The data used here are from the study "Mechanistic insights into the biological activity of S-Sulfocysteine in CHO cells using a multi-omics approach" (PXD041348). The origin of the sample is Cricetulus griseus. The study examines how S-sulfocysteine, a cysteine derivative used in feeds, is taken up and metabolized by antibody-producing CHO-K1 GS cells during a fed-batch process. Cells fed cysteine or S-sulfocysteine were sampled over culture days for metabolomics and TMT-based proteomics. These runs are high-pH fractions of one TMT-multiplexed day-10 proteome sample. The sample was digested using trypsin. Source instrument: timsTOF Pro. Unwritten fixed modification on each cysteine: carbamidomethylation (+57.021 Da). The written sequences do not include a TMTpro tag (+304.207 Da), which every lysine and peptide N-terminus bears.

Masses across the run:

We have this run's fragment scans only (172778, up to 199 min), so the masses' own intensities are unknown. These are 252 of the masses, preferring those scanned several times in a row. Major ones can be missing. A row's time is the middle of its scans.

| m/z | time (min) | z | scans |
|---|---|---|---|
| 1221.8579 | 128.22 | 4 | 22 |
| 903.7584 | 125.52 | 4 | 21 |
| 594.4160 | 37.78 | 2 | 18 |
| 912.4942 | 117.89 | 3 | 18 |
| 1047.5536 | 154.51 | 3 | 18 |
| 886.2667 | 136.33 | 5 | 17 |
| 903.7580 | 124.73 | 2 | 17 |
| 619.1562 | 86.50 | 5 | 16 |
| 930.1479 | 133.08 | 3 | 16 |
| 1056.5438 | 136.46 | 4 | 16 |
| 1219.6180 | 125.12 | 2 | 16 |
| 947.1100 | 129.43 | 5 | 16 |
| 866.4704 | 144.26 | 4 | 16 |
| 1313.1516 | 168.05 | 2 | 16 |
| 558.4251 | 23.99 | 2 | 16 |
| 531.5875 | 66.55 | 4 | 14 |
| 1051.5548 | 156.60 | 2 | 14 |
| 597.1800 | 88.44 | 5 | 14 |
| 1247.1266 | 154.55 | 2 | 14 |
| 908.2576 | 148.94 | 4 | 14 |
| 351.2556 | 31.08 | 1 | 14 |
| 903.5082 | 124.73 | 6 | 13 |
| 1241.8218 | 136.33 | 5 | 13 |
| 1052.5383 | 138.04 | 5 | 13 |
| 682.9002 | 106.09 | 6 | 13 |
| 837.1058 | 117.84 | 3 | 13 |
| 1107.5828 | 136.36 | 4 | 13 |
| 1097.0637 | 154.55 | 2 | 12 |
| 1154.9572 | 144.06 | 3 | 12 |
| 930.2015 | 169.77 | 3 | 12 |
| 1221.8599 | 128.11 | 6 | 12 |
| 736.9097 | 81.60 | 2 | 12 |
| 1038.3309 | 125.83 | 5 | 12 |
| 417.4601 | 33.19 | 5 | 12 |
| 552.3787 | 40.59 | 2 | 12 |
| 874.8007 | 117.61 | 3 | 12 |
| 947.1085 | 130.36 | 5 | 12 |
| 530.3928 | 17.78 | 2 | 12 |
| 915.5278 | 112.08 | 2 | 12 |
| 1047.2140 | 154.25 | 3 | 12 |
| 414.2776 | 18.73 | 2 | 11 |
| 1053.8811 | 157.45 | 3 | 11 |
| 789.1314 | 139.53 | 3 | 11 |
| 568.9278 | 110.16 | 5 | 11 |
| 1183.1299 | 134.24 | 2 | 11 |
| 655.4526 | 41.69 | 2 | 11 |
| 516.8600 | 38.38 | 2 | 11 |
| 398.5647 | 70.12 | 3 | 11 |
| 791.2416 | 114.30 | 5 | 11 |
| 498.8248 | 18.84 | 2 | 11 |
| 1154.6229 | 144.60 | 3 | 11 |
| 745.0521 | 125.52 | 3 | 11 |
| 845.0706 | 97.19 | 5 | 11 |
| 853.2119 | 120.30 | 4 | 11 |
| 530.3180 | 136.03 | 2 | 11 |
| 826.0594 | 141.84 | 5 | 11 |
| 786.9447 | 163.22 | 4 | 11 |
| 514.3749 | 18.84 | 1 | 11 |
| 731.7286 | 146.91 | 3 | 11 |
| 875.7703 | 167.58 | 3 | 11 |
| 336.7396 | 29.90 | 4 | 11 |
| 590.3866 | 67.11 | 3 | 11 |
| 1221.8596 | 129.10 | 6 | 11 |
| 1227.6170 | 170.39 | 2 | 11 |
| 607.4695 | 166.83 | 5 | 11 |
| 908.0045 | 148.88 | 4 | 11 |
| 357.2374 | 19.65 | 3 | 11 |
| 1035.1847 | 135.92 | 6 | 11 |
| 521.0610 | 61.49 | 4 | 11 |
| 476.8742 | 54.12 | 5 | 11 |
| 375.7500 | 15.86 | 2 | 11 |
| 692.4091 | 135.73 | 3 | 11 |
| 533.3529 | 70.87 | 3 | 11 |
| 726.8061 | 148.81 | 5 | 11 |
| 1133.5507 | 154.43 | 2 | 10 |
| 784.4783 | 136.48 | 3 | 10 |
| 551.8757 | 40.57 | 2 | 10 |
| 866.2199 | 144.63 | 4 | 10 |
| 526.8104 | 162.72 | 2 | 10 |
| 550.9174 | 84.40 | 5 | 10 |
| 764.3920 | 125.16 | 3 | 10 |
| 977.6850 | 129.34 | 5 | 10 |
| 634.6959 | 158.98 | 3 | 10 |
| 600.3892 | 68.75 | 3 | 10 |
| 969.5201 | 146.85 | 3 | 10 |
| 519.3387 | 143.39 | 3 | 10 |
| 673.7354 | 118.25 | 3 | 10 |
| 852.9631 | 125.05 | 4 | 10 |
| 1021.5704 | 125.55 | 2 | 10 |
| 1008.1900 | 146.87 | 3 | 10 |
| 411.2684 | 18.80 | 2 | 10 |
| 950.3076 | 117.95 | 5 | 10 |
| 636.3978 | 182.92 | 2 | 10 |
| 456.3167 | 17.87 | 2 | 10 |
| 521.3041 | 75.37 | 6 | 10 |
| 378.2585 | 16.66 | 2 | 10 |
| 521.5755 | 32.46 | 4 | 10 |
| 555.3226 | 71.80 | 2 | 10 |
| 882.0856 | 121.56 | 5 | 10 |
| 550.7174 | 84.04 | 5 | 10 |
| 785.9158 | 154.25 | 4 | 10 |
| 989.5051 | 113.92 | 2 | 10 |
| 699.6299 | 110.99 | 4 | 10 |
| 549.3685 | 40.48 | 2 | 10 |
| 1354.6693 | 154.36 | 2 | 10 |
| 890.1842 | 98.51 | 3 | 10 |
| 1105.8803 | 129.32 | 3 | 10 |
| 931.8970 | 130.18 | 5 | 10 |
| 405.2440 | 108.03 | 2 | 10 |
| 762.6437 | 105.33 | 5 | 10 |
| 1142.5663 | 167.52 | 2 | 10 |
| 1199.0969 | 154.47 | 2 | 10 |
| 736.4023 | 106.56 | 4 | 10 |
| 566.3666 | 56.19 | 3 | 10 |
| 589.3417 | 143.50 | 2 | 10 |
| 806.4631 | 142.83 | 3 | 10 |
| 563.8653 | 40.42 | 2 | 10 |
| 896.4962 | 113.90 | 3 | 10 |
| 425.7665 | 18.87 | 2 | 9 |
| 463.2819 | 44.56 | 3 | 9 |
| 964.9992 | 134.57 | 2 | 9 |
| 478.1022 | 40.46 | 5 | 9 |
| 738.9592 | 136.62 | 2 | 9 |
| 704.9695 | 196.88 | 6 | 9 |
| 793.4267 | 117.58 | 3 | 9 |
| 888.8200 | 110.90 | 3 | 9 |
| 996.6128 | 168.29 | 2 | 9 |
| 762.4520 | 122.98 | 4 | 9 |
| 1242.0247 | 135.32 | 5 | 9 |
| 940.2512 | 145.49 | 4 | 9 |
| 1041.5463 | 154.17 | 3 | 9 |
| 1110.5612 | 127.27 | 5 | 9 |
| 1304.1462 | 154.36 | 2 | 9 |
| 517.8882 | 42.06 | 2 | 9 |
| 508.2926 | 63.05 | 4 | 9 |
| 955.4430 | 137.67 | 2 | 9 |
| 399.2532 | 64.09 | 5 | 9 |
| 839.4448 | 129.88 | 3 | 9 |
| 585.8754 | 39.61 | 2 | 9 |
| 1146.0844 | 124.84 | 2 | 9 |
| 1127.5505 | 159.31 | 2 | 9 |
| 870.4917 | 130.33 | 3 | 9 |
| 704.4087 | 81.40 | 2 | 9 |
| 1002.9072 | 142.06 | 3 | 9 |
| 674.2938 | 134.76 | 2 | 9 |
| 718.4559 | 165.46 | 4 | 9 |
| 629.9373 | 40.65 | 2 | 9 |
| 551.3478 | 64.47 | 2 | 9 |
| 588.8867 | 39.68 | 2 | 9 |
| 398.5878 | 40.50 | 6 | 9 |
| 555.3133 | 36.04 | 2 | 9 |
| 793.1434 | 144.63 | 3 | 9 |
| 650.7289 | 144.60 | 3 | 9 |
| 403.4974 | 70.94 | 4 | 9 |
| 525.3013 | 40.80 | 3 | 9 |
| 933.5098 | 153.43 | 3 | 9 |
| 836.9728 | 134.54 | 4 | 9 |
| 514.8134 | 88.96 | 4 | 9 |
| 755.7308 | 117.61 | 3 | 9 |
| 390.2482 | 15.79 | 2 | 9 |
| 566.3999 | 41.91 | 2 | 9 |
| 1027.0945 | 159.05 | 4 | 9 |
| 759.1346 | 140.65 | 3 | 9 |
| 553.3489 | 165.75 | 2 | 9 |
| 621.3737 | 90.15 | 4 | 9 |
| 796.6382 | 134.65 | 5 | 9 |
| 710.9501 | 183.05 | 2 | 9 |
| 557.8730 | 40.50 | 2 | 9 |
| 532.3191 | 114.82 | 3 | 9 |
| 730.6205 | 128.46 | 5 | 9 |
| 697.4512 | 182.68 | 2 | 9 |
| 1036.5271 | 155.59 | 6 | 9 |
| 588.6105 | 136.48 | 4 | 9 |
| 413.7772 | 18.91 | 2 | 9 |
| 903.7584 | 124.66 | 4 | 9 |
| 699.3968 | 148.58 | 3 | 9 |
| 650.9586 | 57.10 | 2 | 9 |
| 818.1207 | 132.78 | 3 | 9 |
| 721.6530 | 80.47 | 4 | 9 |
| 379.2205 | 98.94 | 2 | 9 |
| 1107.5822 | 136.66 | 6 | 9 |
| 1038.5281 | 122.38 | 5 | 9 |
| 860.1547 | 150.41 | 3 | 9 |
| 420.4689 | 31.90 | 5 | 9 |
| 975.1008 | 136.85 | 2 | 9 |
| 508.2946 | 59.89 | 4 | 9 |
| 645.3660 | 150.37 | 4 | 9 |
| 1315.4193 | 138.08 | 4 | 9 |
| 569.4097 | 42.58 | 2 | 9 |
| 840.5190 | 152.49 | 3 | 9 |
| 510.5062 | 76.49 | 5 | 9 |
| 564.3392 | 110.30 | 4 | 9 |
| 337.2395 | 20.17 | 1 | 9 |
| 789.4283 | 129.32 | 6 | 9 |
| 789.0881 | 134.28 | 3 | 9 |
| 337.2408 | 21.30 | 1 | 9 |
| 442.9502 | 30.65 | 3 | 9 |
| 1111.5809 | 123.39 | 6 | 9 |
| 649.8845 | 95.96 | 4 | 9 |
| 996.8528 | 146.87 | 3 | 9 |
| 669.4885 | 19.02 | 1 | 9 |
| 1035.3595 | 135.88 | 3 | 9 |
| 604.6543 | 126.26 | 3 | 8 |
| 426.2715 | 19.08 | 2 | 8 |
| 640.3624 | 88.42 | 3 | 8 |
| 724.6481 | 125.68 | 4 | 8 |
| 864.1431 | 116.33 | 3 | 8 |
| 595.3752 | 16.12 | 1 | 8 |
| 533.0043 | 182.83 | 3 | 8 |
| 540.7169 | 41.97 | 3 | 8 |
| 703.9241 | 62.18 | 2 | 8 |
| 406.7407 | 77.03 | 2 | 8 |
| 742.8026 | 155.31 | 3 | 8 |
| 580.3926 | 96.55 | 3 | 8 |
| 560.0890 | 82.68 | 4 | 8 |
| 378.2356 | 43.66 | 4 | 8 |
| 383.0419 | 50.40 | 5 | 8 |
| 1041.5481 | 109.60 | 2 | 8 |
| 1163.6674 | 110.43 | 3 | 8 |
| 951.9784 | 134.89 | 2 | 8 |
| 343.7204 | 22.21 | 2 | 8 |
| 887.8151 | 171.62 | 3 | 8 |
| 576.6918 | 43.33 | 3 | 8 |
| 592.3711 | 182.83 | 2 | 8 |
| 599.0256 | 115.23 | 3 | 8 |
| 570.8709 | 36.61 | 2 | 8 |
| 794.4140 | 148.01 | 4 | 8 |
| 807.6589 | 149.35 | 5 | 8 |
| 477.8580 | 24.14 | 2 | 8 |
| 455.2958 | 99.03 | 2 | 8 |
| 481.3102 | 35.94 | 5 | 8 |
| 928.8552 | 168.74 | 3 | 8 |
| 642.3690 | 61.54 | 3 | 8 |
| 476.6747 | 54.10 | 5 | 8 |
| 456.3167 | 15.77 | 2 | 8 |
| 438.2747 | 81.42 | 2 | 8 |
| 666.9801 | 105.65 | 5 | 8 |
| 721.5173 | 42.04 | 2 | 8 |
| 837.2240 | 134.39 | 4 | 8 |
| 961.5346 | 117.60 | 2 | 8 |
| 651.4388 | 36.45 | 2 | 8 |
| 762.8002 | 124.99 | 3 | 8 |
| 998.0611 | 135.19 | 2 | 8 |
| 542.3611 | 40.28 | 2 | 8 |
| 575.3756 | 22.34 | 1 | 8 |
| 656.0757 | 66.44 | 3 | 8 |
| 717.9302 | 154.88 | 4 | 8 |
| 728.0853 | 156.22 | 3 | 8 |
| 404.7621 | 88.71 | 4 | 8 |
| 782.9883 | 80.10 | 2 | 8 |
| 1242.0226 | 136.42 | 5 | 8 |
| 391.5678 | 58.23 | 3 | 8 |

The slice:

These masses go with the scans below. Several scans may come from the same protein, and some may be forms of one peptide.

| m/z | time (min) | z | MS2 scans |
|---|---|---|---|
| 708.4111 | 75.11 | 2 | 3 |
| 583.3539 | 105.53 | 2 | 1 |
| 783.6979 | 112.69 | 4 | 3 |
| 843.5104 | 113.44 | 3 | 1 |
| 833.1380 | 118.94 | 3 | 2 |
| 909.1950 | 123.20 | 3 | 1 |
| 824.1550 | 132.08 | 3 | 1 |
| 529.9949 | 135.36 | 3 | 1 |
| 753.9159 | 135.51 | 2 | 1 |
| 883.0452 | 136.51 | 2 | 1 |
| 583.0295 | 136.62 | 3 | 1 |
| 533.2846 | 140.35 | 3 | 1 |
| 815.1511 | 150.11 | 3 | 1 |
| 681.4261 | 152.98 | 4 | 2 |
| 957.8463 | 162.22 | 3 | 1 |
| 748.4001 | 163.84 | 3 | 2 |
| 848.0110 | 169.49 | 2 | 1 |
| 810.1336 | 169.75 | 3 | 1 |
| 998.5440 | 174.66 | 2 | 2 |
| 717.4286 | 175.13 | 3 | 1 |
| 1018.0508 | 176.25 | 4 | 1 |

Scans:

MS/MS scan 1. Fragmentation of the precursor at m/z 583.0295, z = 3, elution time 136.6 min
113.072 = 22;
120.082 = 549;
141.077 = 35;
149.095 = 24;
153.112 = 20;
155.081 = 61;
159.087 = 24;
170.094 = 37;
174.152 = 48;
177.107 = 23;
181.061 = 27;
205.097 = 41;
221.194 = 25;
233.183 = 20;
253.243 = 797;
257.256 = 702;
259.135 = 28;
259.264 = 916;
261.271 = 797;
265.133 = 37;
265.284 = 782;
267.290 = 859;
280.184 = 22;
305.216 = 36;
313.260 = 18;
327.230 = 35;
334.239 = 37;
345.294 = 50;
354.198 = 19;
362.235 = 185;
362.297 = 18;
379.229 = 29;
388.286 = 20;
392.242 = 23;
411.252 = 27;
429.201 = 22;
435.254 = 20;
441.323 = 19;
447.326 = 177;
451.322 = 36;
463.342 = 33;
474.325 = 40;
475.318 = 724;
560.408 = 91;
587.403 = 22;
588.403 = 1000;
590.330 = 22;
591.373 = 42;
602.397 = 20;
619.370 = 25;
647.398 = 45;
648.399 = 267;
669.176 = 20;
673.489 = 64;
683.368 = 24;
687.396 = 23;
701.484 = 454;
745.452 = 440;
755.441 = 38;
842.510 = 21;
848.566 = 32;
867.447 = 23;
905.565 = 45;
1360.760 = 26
First choice: GILLFGPPGT[Dehydrated]GK, probability 85%
Assigned peaks:
* 451.322 = y1
* 591.373 = y3
* 648.399 = y4
* 745.452 = y5
* 842.510 = y6
* 362.235 = b1
* 475.318 = b2
* 588.403 = b3
* 701.484 = b4
* 848.566 = b5
* 905.565 = b6
* 334.239 = a1
* 447.326 = a2
* 560.408 = a3
* 673.489 = a4
* 155.081 = internal GP
* 205.097 = internal FG
* 120.082 = imm. F
* 305.216 = whole tag

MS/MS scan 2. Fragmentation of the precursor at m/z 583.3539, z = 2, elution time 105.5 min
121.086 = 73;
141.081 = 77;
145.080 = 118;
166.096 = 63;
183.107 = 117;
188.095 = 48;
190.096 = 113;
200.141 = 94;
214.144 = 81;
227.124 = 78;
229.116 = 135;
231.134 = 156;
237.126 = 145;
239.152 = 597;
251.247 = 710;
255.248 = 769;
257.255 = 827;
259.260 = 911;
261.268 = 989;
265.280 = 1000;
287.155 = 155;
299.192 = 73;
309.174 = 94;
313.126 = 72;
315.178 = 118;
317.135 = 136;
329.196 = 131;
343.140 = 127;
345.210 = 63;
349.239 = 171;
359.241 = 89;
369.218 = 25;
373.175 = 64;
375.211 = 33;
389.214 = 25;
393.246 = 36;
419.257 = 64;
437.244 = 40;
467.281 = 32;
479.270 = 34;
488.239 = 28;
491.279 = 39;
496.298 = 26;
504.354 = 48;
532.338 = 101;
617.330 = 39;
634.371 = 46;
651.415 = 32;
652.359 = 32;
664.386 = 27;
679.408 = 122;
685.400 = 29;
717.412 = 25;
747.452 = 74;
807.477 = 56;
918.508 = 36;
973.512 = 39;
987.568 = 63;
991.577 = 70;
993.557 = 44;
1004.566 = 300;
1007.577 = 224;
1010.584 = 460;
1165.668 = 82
First choice: NLFQLAR, probability 90%
Assigned peaks:
* 359.241 = y3
* 634.371 = y5
* 747.452 = y6
* 419.257 = b1
* 532.338 = b2
* 679.408 = b3
* 807.477 = b4
* 991.577 = b6
* 617.330 = y5-NH3
* 309.174 = y5-NH3 2+
* 504.354 = a2
* 651.415 = a3

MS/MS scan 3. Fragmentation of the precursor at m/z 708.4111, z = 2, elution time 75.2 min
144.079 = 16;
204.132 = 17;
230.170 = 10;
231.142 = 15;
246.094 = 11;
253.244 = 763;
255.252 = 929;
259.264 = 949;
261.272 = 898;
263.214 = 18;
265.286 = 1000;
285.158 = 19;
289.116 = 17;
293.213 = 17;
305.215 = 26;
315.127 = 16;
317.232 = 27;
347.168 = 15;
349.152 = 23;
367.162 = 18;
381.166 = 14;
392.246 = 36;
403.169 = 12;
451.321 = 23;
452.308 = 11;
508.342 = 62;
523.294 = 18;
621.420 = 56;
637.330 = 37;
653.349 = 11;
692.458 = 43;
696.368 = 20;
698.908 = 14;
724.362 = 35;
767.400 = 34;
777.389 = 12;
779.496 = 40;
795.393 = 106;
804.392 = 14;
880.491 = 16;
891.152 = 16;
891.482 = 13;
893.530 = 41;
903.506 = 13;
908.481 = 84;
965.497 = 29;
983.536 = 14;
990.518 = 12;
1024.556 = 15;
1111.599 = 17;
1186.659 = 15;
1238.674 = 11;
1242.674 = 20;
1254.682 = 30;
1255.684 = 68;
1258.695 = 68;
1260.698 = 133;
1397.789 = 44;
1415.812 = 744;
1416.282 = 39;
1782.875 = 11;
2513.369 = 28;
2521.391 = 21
First choice: SMNSALGK, probability 90%
Assigned peaks:
* 451.321 = y1
* 508.342 = y2
* 621.420 = y3
* 692.458 = y4
* 779.496 = y5
* 893.530 = y6
* 392.246 = b1
* 523.294 = b2
* 637.330 = b3
* 724.362 = b4
* 795.393 = b5
* 908.481 = b6
* 965.497 = b7
* 777.389 = b5-H2O
* 696.368 = a4
* 767.400 = a5
* 880.491 = a6
* 1415.812 = precursor
* 305.215 = whole tag

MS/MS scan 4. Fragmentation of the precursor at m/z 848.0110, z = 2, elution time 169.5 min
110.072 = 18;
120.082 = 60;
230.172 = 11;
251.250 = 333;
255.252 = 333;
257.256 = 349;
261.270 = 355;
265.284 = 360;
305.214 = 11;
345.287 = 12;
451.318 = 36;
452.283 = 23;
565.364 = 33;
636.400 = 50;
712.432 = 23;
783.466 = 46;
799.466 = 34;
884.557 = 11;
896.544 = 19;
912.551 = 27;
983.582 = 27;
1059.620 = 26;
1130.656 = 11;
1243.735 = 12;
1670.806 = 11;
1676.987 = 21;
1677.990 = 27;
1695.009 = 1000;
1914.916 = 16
First choice: FLFSLFGQK, probability 90%
Assigned peaks:
* 451.318 = y1
* 636.400 = y3
* 783.466 = y4
* 896.544 = y5
* 983.582 = y6
* 1130.656 = y7
* 1243.735 = y8
* 452.283 = b1
* 565.364 = b2
* 712.432 = b3
* 799.466 = b4
* 912.551 = b5
* 1059.620 = b6
* 884.557 = a5
* 1695.009 = precursor
* 120.082 = imm. F
* 305.214 = whole tag

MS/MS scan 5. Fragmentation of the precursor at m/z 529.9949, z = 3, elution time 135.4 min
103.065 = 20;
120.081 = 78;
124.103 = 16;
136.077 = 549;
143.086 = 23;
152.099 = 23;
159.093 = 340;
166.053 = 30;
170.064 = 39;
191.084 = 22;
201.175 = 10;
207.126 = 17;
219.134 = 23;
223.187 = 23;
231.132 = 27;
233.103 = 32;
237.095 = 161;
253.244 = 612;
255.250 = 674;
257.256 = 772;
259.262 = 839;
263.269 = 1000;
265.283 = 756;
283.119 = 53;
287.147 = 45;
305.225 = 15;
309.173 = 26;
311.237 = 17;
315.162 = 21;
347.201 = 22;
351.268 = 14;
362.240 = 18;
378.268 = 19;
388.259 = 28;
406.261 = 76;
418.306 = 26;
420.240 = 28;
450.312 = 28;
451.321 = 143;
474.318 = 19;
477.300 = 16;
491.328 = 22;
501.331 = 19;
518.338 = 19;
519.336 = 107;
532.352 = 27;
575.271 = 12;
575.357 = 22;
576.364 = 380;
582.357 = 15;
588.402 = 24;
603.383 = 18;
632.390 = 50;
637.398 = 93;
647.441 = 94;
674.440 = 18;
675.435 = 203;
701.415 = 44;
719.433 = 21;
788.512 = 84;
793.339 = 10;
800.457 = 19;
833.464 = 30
First choice: TLGVLYWK, probability 99%
Assigned peaks:
* 451.321 = y1
* 637.398 = y2
* 800.457 = y3
* 406.261 = b1
* 519.336 = b2
* 576.364 = b3
* 675.435 = b4
* 788.512 = b5
* 501.331 = b2-H2O
* 378.268 = a1
* 647.441 = a4
* 136.077 = imm. Y
* 159.093 = imm. W

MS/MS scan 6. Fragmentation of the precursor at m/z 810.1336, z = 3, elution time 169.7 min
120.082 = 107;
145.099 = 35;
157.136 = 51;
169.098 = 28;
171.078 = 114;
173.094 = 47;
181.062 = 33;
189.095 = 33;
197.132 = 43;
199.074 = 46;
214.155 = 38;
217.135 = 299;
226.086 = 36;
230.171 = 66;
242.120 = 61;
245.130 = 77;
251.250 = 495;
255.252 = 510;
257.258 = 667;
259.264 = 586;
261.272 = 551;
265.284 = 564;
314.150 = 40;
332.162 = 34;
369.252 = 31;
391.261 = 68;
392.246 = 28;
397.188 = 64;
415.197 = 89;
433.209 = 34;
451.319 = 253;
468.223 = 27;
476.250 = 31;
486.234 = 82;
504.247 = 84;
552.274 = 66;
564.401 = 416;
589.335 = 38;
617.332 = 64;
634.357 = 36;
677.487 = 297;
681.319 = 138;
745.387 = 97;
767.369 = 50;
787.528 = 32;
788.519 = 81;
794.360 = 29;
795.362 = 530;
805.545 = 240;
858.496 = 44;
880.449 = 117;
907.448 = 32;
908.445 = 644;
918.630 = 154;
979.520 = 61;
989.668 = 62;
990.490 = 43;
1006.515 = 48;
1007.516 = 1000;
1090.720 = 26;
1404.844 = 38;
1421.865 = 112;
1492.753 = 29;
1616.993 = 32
First choice: SCENLVPFSTALQLLK, probability 99%
Assigned peaks:
* 451.319 = y1
* 564.401 = y2
* 677.487 = y3
* 805.545 = y4
* 918.630 = y5
* 989.668 = y6
* 1090.720 = y7
* 1421.865 = y10
* 392.246 = b1
* 552.274 = b2
* 681.319 = b3
* 795.362 = b4
* 908.445 = b5
* 1007.516 = b6
* 788.519 = y4-NH3
* 1404.844 = y10-NH3
* 1616.993 = y12-NH3
* 990.490 = b6-NH3
* 1492.753 = b11-H2O
* 767.369 = a4
* 880.449 = a5
* 979.520 = a6
* 217.135 = internal PF-CO
* 245.130 = internal PF
* 314.150 = internal PFS-H2O
* 332.162 = internal PFS
* 433.209 = internal PFST
* 504.247 = internal PFSTA
* 617.332 = internal PFSTAL
* 120.082 = imm. F

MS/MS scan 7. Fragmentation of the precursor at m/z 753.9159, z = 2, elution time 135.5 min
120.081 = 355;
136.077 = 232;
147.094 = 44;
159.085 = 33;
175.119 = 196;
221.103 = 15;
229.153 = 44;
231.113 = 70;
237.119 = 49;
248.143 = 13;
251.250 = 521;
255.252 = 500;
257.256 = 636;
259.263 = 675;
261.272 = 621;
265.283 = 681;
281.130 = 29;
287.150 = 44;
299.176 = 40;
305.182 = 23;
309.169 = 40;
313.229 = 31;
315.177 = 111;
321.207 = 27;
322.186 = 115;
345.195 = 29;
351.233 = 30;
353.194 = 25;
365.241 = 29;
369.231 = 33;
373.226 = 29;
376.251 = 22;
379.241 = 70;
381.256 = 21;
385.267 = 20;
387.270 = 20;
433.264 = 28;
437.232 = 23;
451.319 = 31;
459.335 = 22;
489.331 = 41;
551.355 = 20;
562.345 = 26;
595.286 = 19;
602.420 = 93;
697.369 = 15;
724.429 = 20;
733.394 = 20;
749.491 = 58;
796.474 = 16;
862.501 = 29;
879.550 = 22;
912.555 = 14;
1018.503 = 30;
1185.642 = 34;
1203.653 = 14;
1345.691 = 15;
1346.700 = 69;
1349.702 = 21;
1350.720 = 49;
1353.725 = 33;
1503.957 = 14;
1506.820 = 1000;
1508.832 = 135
First choice: ALLFYGTDFR, probability 99%
Assigned peaks:
* 175.119 = y1
* 322.186 = y2
* 595.286 = y5
* 1018.503 = y8
* 376.251 = b1
* 489.331 = b2
* 602.420 = b3
* 749.491 = b4
* 912.555 = b5
* 1185.642 = b8
* 1506.820 = precursor
* 120.081 = imm. F
* 136.077 = imm. Y

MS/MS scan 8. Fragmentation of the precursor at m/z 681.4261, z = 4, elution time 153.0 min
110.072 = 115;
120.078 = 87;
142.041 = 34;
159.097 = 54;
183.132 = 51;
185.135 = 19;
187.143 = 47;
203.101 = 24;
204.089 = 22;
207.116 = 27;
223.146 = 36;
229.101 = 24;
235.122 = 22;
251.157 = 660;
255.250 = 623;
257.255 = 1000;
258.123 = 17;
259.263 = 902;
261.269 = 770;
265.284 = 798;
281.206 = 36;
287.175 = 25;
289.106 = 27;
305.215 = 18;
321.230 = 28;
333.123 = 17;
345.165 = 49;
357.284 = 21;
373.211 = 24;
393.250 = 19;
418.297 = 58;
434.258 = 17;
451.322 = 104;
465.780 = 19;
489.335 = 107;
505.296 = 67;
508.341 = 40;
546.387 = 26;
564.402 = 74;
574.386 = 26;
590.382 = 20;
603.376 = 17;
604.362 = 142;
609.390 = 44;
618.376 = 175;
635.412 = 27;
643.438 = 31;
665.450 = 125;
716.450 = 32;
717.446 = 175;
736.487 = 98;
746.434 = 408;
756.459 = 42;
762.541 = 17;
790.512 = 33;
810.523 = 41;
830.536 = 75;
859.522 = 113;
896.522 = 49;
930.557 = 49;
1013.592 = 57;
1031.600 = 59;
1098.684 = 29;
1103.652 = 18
First choice: EAVILPIKFPHLFTGK, probability 90%
Assigned peaks:
* 451.322 = y1
* 508.341 = y2
* 609.390 = y3
* 756.459 = y4
* 1103.652 = y7
* 434.258 = b1
* 505.296 = b2
* 604.362 = b3
* 717.446 = b4
* 830.536 = b5
* 810.523 = b9 2+
* 110.072 = imm. H
* 120.078 = imm. F
* 305.215 = whole tag
Probably mixed in: LAEQIATLCATLK (3+), giving b2 489.335, y2 564.402, b3 618.376, y3 665.450, y4 736.487, b4 746.434, b5 859.522, y5 896.522, b6 930.557

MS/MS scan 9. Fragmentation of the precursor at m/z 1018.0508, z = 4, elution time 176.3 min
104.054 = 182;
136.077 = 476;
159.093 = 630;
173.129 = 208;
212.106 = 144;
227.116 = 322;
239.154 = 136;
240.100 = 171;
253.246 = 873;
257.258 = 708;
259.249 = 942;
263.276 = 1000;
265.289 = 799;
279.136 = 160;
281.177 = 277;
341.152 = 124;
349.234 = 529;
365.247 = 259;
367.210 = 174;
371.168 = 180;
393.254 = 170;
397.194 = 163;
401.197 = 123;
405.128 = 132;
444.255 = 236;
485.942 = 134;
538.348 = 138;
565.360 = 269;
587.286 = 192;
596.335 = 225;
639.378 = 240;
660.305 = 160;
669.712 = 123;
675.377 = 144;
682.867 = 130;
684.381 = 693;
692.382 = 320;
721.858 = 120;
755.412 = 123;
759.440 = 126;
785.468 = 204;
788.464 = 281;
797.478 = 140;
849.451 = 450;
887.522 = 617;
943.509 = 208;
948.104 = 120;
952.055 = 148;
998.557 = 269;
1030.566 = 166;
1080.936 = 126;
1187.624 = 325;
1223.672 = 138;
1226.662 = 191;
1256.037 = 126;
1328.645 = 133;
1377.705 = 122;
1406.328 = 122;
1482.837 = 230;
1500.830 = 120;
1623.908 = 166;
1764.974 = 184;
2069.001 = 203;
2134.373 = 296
First choice: SPWLVGNELTVADVVLWSVLQQTGDGSGVAPANVQR selected as M+2, probability 85%
Assigned peaks:
* 684.381 = y6
* 755.412 = y7
* 998.557 = y10
* 1328.645 = y14
* 675.377 = b3
* 788.464 = b4
* 887.522 = b5
* 1187.624 = b8
* 1500.830 = b11
* 1482.837 = b11-H2O
* 159.093 = imm. W

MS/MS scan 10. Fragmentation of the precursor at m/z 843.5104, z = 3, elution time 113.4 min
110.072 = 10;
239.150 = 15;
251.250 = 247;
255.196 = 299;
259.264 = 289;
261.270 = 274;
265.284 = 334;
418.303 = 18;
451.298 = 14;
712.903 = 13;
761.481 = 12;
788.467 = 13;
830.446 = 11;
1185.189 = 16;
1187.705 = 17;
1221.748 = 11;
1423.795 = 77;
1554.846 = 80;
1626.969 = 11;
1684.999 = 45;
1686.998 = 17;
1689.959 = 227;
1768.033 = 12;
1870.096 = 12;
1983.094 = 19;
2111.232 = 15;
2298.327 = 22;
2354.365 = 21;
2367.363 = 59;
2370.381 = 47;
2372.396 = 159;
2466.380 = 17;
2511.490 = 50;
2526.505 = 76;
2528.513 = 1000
First choice: LQNQLQGAIVIERPNVK, probability 60%
Assigned peaks:
* 761.481 = y4
* 2111.232 = y16
* 418.303 = b1
* 788.467 = b4
* 1768.033 = b13
* 2528.513 = precursor

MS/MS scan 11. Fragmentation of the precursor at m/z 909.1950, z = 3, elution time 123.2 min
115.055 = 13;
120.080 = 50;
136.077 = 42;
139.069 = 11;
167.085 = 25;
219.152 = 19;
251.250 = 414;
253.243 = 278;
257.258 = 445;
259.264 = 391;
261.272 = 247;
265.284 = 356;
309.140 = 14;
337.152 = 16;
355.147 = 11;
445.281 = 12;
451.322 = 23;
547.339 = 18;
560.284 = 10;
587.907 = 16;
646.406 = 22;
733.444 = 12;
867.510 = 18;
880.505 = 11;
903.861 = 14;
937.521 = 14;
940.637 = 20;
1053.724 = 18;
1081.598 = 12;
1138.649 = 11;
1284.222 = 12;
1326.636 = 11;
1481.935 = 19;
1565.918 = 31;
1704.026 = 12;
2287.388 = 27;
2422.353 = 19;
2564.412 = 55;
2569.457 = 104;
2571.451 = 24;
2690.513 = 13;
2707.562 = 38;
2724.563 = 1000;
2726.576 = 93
First choice: EIVSFGSGYGGNSLLGKK, probability 90%
Assigned peaks:
* 451.322 = y1
* 940.637 = y3
* 1053.724 = y4
* 1481.935 = y9
* 547.339 = b2
* 646.406 = b3
* 733.444 = b4
* 880.505 = b5
* 937.521 = b6
* 1081.598 = b8
* 120.080 = imm. F
* 136.077 = imm. Y

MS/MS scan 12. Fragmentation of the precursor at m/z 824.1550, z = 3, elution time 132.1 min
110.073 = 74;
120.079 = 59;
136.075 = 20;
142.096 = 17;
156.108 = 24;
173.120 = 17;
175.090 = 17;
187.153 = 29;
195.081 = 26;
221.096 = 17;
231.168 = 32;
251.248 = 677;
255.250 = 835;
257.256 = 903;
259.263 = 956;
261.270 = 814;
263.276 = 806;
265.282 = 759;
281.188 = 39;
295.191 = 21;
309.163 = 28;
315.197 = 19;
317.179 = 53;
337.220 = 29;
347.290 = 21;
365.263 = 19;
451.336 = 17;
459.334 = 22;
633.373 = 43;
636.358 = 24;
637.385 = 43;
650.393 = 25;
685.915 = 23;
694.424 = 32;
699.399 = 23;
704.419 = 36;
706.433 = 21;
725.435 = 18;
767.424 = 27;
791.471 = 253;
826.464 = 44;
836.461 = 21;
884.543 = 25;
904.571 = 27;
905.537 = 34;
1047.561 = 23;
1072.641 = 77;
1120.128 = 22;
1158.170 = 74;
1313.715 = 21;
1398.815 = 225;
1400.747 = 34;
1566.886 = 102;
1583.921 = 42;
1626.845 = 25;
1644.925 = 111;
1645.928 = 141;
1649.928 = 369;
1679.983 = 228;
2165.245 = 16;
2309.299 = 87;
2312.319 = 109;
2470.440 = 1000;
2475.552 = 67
First choice: TNLAMMKPALPGWK, probability 90%
Assigned peaks:
* 694.424 = y3
* 791.471 = y4
* 904.571 = y5
* 1072.641 = y7
* 704.419 = b4
* 1398.815 = b7
* 1566.886 = b9
* 1679.983 = b10
* 2470.440 = precursor

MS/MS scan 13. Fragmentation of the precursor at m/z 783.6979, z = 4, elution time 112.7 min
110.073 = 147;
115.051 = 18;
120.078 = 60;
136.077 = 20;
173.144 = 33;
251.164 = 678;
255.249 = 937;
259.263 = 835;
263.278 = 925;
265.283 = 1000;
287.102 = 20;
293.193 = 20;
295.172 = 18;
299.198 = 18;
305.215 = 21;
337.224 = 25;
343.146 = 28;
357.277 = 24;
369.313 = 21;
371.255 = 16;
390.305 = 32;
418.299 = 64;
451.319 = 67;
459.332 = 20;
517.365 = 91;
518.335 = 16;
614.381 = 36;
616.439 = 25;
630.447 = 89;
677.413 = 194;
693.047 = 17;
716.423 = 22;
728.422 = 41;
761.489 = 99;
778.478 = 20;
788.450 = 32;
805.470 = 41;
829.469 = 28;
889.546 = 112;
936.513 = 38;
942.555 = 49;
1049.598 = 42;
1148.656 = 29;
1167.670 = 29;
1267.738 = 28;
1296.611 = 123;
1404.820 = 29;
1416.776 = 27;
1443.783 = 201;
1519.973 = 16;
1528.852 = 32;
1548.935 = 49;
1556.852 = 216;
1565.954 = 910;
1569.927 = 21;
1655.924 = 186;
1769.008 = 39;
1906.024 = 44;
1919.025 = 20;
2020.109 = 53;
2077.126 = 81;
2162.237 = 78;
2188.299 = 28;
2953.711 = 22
First choice: SDKNNEFIVIHNGIITNYK, probability 99%
Assigned peaks:
* 451.319 = y1
* 614.381 = y2
* 728.422 = y3
* 829.469 = y4
* 942.555 = y5
* 788.450 = y11 2+
* 1167.670 = b5
* 1443.783 = b7
* 1556.852 = b8
* 1655.924 = b9
* 1769.008 = b10
* 2020.109 = b12
* 2077.126 = b13
* 693.047 = b13 3+
* 1528.852 = a8
* 110.073 = imm. H
* 120.078 = imm. F
* 136.077 = imm. Y
* 305.215 = whole tag
Probably mixed in: LVLMQPEK (2+), giving b2 517.365, b3 630.447, y3 677.413, b4 761.489, y4 805.470, b5 889.546, y5 936.513, y6 1049.598, y7 1148.656

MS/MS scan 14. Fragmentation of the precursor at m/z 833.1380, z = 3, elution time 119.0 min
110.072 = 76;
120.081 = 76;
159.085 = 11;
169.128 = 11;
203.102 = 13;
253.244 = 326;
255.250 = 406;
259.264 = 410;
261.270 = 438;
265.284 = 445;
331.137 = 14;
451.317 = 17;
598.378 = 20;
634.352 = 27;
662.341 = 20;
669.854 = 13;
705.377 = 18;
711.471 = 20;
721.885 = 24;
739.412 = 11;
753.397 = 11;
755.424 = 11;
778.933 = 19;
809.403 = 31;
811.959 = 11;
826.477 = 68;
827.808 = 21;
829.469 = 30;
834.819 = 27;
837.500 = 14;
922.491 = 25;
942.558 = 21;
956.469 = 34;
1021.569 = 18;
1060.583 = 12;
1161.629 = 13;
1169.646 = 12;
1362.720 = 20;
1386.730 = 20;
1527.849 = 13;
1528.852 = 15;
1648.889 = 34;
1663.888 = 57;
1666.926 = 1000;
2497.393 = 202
Relative to scan 13, this peptide measures about 634.37 Da lighter. The peaks in common include that scan's y1, y4 and y5. Moved by the same mass: scan 13's b7 to 809.403 (b4 here), b8 to 922.491 (b5 here), b9 to 1021.569 (b6 here).
First choice: NNEFIVIHNGIITNYK, probability 90%
Assigned peaks:
* 451.317 = y1
* 829.469 = y4
* 942.558 = y5
* 662.341 = b3
* 809.403 = b4
* 922.491 = b5
* 1021.569 = b6
* 721.885 = b10 2+
* 634.352 = a3
* 2497.393 = precursor
* 110.072 = imm. H
* 120.081 = imm. F

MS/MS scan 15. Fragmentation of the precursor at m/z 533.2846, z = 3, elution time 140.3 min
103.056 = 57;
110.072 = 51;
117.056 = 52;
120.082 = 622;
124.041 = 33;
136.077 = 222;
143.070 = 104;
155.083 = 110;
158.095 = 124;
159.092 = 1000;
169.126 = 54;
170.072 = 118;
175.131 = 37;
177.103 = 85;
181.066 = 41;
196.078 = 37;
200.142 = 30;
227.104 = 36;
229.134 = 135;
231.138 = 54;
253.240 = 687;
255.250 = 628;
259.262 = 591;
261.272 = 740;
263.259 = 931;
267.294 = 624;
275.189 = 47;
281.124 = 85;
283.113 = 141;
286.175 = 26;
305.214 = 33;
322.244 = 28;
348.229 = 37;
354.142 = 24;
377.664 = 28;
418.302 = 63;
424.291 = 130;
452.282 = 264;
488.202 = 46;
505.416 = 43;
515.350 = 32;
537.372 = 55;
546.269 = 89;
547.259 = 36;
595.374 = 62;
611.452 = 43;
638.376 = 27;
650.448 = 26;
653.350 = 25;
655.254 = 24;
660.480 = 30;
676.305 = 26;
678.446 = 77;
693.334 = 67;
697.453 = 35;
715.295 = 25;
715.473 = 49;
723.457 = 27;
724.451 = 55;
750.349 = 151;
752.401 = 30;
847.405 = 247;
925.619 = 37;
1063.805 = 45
First choice: FLWPGFGENAR, probability 98%
Assigned peaks:
* 546.269 = y5
* 693.334 = y6
* 750.349 = y7
* 847.405 = y8
* 452.282 = b1
* 158.095 = y1-NH3
* 229.134 = y2-NH3
* 676.305 = y6-NH3
* 424.291 = a1
* 537.372 = a2
* 723.457 = a3
* 120.082 = imm. F
* 159.092 = imm. W
* 305.214 = whole tag

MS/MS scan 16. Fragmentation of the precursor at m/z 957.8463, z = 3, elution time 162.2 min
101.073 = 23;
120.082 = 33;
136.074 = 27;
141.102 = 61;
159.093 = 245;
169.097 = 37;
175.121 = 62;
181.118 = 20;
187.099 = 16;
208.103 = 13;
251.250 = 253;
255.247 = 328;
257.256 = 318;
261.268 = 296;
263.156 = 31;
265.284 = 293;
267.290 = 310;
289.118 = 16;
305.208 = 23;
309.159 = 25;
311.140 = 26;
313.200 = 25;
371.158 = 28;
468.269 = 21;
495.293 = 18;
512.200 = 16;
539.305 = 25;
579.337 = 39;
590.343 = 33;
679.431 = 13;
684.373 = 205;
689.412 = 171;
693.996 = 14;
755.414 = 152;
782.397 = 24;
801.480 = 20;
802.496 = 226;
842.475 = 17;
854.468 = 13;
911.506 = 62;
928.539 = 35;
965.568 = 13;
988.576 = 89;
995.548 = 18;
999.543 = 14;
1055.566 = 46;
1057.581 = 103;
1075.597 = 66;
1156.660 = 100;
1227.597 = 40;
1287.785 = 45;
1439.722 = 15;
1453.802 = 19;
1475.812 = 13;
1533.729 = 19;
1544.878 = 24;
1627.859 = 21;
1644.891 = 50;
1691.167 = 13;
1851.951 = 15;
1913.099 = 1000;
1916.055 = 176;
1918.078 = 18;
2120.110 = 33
First choice: ADVVLWSVLQQTGDGSGVAPANVQR, probability 99%
Assigned peaks:
* 175.121 = y1
* 684.373 = y6
* 755.414 = y7
* 854.468 = y8
* 911.506 = y9
* 1055.566 = y11
* 1227.597 = y13
* 590.343 = b3
* 689.412 = b4
* 802.496 = b5
* 988.576 = b6
* 1075.597 = b7
* 1287.785 = b9
* 1057.581 = b7-H2O
* 1156.660 = b8-H2O
* 159.093 = imm. W

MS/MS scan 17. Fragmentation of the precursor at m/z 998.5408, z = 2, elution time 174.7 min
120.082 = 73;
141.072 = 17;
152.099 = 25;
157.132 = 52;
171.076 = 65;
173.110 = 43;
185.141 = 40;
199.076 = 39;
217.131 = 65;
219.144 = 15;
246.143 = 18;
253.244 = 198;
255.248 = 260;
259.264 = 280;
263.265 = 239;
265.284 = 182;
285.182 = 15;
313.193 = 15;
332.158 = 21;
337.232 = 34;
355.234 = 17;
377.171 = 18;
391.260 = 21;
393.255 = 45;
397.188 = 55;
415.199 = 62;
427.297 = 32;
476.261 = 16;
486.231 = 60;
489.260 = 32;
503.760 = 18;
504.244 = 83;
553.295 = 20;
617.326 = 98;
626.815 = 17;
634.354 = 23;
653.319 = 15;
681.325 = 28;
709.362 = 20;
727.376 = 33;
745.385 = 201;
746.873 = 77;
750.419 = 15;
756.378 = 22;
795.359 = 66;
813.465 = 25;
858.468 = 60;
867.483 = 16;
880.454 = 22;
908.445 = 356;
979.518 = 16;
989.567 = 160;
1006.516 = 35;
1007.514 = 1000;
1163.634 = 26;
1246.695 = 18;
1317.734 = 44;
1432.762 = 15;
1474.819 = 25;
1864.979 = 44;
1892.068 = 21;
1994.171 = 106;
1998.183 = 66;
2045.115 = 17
Compared with scan 6, the neutral mass is about 432.31 Da lighter. Shared peaks include that scan's b3, b4, b5 and b6. Shifted by that mass: scan 6's y10 to 989.567 (y9 here).
First choice: SCENLVPFSTALQLL, probability 65%
Assigned peaks:
* 989.567 = y9
* 681.325 = b3
* 795.359 = b4
* 908.445 = b5
* 1007.514 = b6
* 1864.979 = b14
* 355.234 = y3-H2O
* 653.319 = a3
* 880.454 = a5
* 979.518 = a6
* 332.158 = internal PFS
* 504.244 = internal PFSTA
* 617.326 = internal PFSTAL
* 120.082 = imm. F

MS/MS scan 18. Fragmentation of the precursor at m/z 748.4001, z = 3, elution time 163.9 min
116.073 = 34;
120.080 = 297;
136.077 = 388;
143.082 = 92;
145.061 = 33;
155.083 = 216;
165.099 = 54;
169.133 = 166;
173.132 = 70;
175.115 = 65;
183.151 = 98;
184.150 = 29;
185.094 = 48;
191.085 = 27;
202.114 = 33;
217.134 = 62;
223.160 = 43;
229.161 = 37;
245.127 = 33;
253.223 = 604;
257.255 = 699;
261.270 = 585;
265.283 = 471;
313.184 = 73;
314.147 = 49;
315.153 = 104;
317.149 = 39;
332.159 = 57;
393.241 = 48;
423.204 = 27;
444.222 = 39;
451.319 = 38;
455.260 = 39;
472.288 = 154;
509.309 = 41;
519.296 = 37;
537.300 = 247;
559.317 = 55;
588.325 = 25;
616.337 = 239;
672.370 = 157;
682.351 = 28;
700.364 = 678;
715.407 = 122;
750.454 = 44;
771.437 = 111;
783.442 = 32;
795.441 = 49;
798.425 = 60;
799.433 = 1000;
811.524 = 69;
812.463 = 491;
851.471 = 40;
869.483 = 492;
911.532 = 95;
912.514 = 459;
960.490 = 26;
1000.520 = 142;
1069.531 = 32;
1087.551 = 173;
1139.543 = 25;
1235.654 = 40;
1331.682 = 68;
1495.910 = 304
First choice: TMYVLPFSMGPVGSPLSR, probability 99%
Assigned peaks:
* 472.288 = y4
* 559.317 = y5
* 616.337 = y6
* 715.407 = y7
* 812.463 = y8
* 869.483 = y9
* 1000.520 = y10
* 1087.551 = y11
* 1331.682 = y13
* 537.300 = b2
* 700.364 = b3
* 799.433 = b4
* 912.514 = b5
* 455.260 = y4-NH3
* 851.471 = y9-H2O
* 682.351 = b3-H2O
* 509.309 = a2
* 672.370 = a3
* 771.437 = a4
* 145.061 = internal GS
* 217.134 = internal PF-CO
* 245.127 = internal PF
* 314.147 = internal PFS-H2O
* 332.159 = internal PFS
* 120.080 = imm. F
* 136.077 = imm. Y

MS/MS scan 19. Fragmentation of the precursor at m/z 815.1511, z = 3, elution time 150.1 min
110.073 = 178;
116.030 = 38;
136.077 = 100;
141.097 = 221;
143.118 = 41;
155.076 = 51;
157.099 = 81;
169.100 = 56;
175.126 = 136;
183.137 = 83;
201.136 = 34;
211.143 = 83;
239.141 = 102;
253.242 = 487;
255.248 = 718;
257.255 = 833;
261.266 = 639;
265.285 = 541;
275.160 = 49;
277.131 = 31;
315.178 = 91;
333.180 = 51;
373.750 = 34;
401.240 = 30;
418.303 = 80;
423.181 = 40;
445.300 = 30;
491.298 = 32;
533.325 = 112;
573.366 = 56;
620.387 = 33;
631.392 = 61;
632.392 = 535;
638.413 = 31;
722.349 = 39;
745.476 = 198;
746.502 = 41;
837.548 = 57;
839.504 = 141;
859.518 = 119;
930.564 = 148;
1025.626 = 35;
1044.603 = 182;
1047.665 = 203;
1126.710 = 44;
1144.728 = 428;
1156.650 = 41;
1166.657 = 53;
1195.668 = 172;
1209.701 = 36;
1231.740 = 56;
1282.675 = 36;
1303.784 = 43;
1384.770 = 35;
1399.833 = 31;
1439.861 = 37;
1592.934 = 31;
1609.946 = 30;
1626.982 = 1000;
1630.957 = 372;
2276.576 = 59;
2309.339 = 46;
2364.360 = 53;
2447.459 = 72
First choice: DIVINANPASPPISLLVLHR, probability 90%
Assigned peaks:
* 1047.665 = y9
* 1144.728 = y10
* 1231.740 = y11
* 1399.833 = y13
* 533.325 = b2
* 632.392 = b3
* 745.476 = b4
* 859.518 = b5
* 930.564 = b6
* 1044.603 = b7
* 620.387 = y5-NH3
* 1126.710 = y10-H2O
* 1195.668 = b9-NH3
* 1282.675 = b10-NH3
* 110.073 = imm. H

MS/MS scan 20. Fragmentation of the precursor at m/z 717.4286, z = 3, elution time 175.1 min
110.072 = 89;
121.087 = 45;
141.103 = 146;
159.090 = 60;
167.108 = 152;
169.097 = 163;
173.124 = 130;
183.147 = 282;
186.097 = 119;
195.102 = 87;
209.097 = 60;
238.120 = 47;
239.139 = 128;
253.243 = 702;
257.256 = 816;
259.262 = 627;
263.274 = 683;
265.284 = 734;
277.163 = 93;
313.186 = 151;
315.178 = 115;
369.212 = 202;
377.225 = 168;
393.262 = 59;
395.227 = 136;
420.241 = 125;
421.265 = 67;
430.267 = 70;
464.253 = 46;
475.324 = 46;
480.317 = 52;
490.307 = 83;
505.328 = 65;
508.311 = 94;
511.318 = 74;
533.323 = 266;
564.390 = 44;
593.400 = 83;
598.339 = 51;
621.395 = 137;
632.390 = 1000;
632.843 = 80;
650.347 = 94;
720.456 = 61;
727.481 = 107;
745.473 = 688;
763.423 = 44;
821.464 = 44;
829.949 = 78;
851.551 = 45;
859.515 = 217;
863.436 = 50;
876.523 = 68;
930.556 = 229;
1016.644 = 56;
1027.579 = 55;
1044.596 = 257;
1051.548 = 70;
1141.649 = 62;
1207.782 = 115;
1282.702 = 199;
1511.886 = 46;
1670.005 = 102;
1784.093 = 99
Compared with scan 19, the neutral mass is about 293.17 Da lighter. Shared peaks include that scan's b2, b3, b4, b5, b6 and b7. Moved by the same mass: scan 19's y10 to 851.551 (y8 here).
First choice: DIVINANPASPPISLLVL, probability 99%
Assigned peaks:
* 851.551 = y8
* 420.241 = b1
* 533.323 = b2
* 632.390 = b3
* 745.473 = b4
* 859.515 = b5
* 930.556 = b6
* 1044.596 = b7
* 1141.649 = b8
* 1027.579 = b7-NH3
* 1282.702 = b10-NH3
* 505.328 = a2
* 395.227 = internal SPPI
* 508.311 = internal PPISL
* 621.395 = internal PPISLL

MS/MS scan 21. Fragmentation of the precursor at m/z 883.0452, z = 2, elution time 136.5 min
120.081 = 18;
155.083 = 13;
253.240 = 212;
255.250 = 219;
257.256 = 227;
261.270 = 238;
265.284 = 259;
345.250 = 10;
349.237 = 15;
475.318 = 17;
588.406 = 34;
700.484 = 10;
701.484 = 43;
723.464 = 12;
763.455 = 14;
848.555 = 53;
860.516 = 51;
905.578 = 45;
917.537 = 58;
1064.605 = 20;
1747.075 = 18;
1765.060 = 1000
Against scan 1, this peptide measures about 18.01 Da heavier. The peaks in common include scan 1's b2, b3, b4, b5 and b6. Moved by the same mass: scan 1's y5 to 763.455, y6 to 860.516.
First choice: GILLFGPPGTGK, probability 90%
Assigned peaks:
* 763.455 = y5
* 860.516 = y6
* 917.537 = y7
* 1064.605 = y8
* 475.318 = b2
* 588.406 = b3
* 701.484 = b4
* 848.555 = b5
* 905.578 = b6
* 120.081 = imm. F

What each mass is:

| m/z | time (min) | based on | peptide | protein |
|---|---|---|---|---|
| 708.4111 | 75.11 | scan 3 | SMNSALGK | AIMP2 |
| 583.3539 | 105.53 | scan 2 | NLFQLAR | Vps4b |
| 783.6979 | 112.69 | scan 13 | SDKNNEFIVIHNGIITNYK | glutamine--fructose-6-phosphate transaminase (isomerizing) (A0A9J7H752) |
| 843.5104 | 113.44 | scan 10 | LQNQLQGAIVIERPNVK (uncertain) | Vps4b, if the peptide is right |
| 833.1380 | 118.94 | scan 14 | NNEFIVIHNGIITNYK | glutamine--fructose-6-phosphate transaminase (isomerizing) (A0A9J7H752) |
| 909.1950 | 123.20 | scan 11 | EIVSFGSGYGGNSLLGKK | Phosphoenolpyruvate carboxykinase [GTP], mitochondrial (A0A8C2QNK4) |
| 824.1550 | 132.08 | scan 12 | TNLAMMKPALPGWK | Phosphoenolpyruvate carboxykinase [GTP], mitochondrial (A0A8C2QNK4) |
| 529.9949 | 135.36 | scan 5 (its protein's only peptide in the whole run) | TLGVLYWK | 1,2-dihydroxy-3-keto-5-methylthiopentene dioxygenase-like protein (A0A061I5E9) (rests on one peptide) |
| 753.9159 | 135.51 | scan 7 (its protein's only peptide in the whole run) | ALLFYGTDFR | Fut11 (rests on one peptide) |
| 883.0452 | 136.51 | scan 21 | GILLFGPPGTGK | Vps4b |
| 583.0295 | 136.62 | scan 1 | GILLFGPPGT[Dehydrated]GK | Vps4b |
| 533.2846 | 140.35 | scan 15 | FLWPGFGENAR | Phosphoenolpyruvate carboxykinase [GTP], mitochondrial (A0A8C2QNK4) |
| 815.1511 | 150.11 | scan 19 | DIVINANPASPPISLLVLHR | AIMP2 |
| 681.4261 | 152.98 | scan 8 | EAVILPIKFPHLFTGK | Vps4b |
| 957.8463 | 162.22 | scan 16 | ADVVLWSVLQQTGDGSGVAPANVQR | AIMP2 |
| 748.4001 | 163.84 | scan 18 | TMYVLPFSMGPVGSPLSR | Phosphoenolpyruvate carboxykinase [GTP], mitochondrial (A0A8C2QNK4) |
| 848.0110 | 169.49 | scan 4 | FLFSLFGQK | AIMP2 |
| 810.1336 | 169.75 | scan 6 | SCENLVPFSTALQLLK | AIMP2 |
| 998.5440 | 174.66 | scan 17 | SCENLVPFSTALQLL (uncertain) | AIMP2, if the peptide is right |
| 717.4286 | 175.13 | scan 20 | DIVINANPASPPISLLVL | AIMP2 |
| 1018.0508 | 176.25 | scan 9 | SPWLVGNELTVADVVLWSVLQQTGDGSGVAPANVQR selected as M+2 | AIMP2 |

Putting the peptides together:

- Scans 1, 2, 8 and 21: 3 peptides of vesicle-fusing ATPase (Vps4b, A0A8C2MFM1). These scans cover residues 148-163, 169-180 and 218-224 of its 444 residues. Scan 10 may belong here too.
- Scans 3, 4, 6, 9, 16, 19 and 20: 7 peptides of Aminoacyl tRNA synthase complex-interacting multifunctional protein 2 (AIMP2, Q9WVM7). These scans cover residues 121-140, 216-224, 258-301 and 305-320 of its 320 residues. Scan 17 may belong here too.
- Scans 11, 12, 15 and 18: 4 peptides of Phosphoenolpyruvate carboxykinase [GTP], mitochondrial (A0A8C2QNK4). These scans cover residues 183-200, 272-289, 336-349 and 570-580 of its 667 residues.
- Scans 13 and 14: 2 peptides of glutamine--fructose-6-phosphate transaminase (isomerizing) (LOC103159270, A0A9J7H752). These scans cover residues 112-130 of its 608 residues.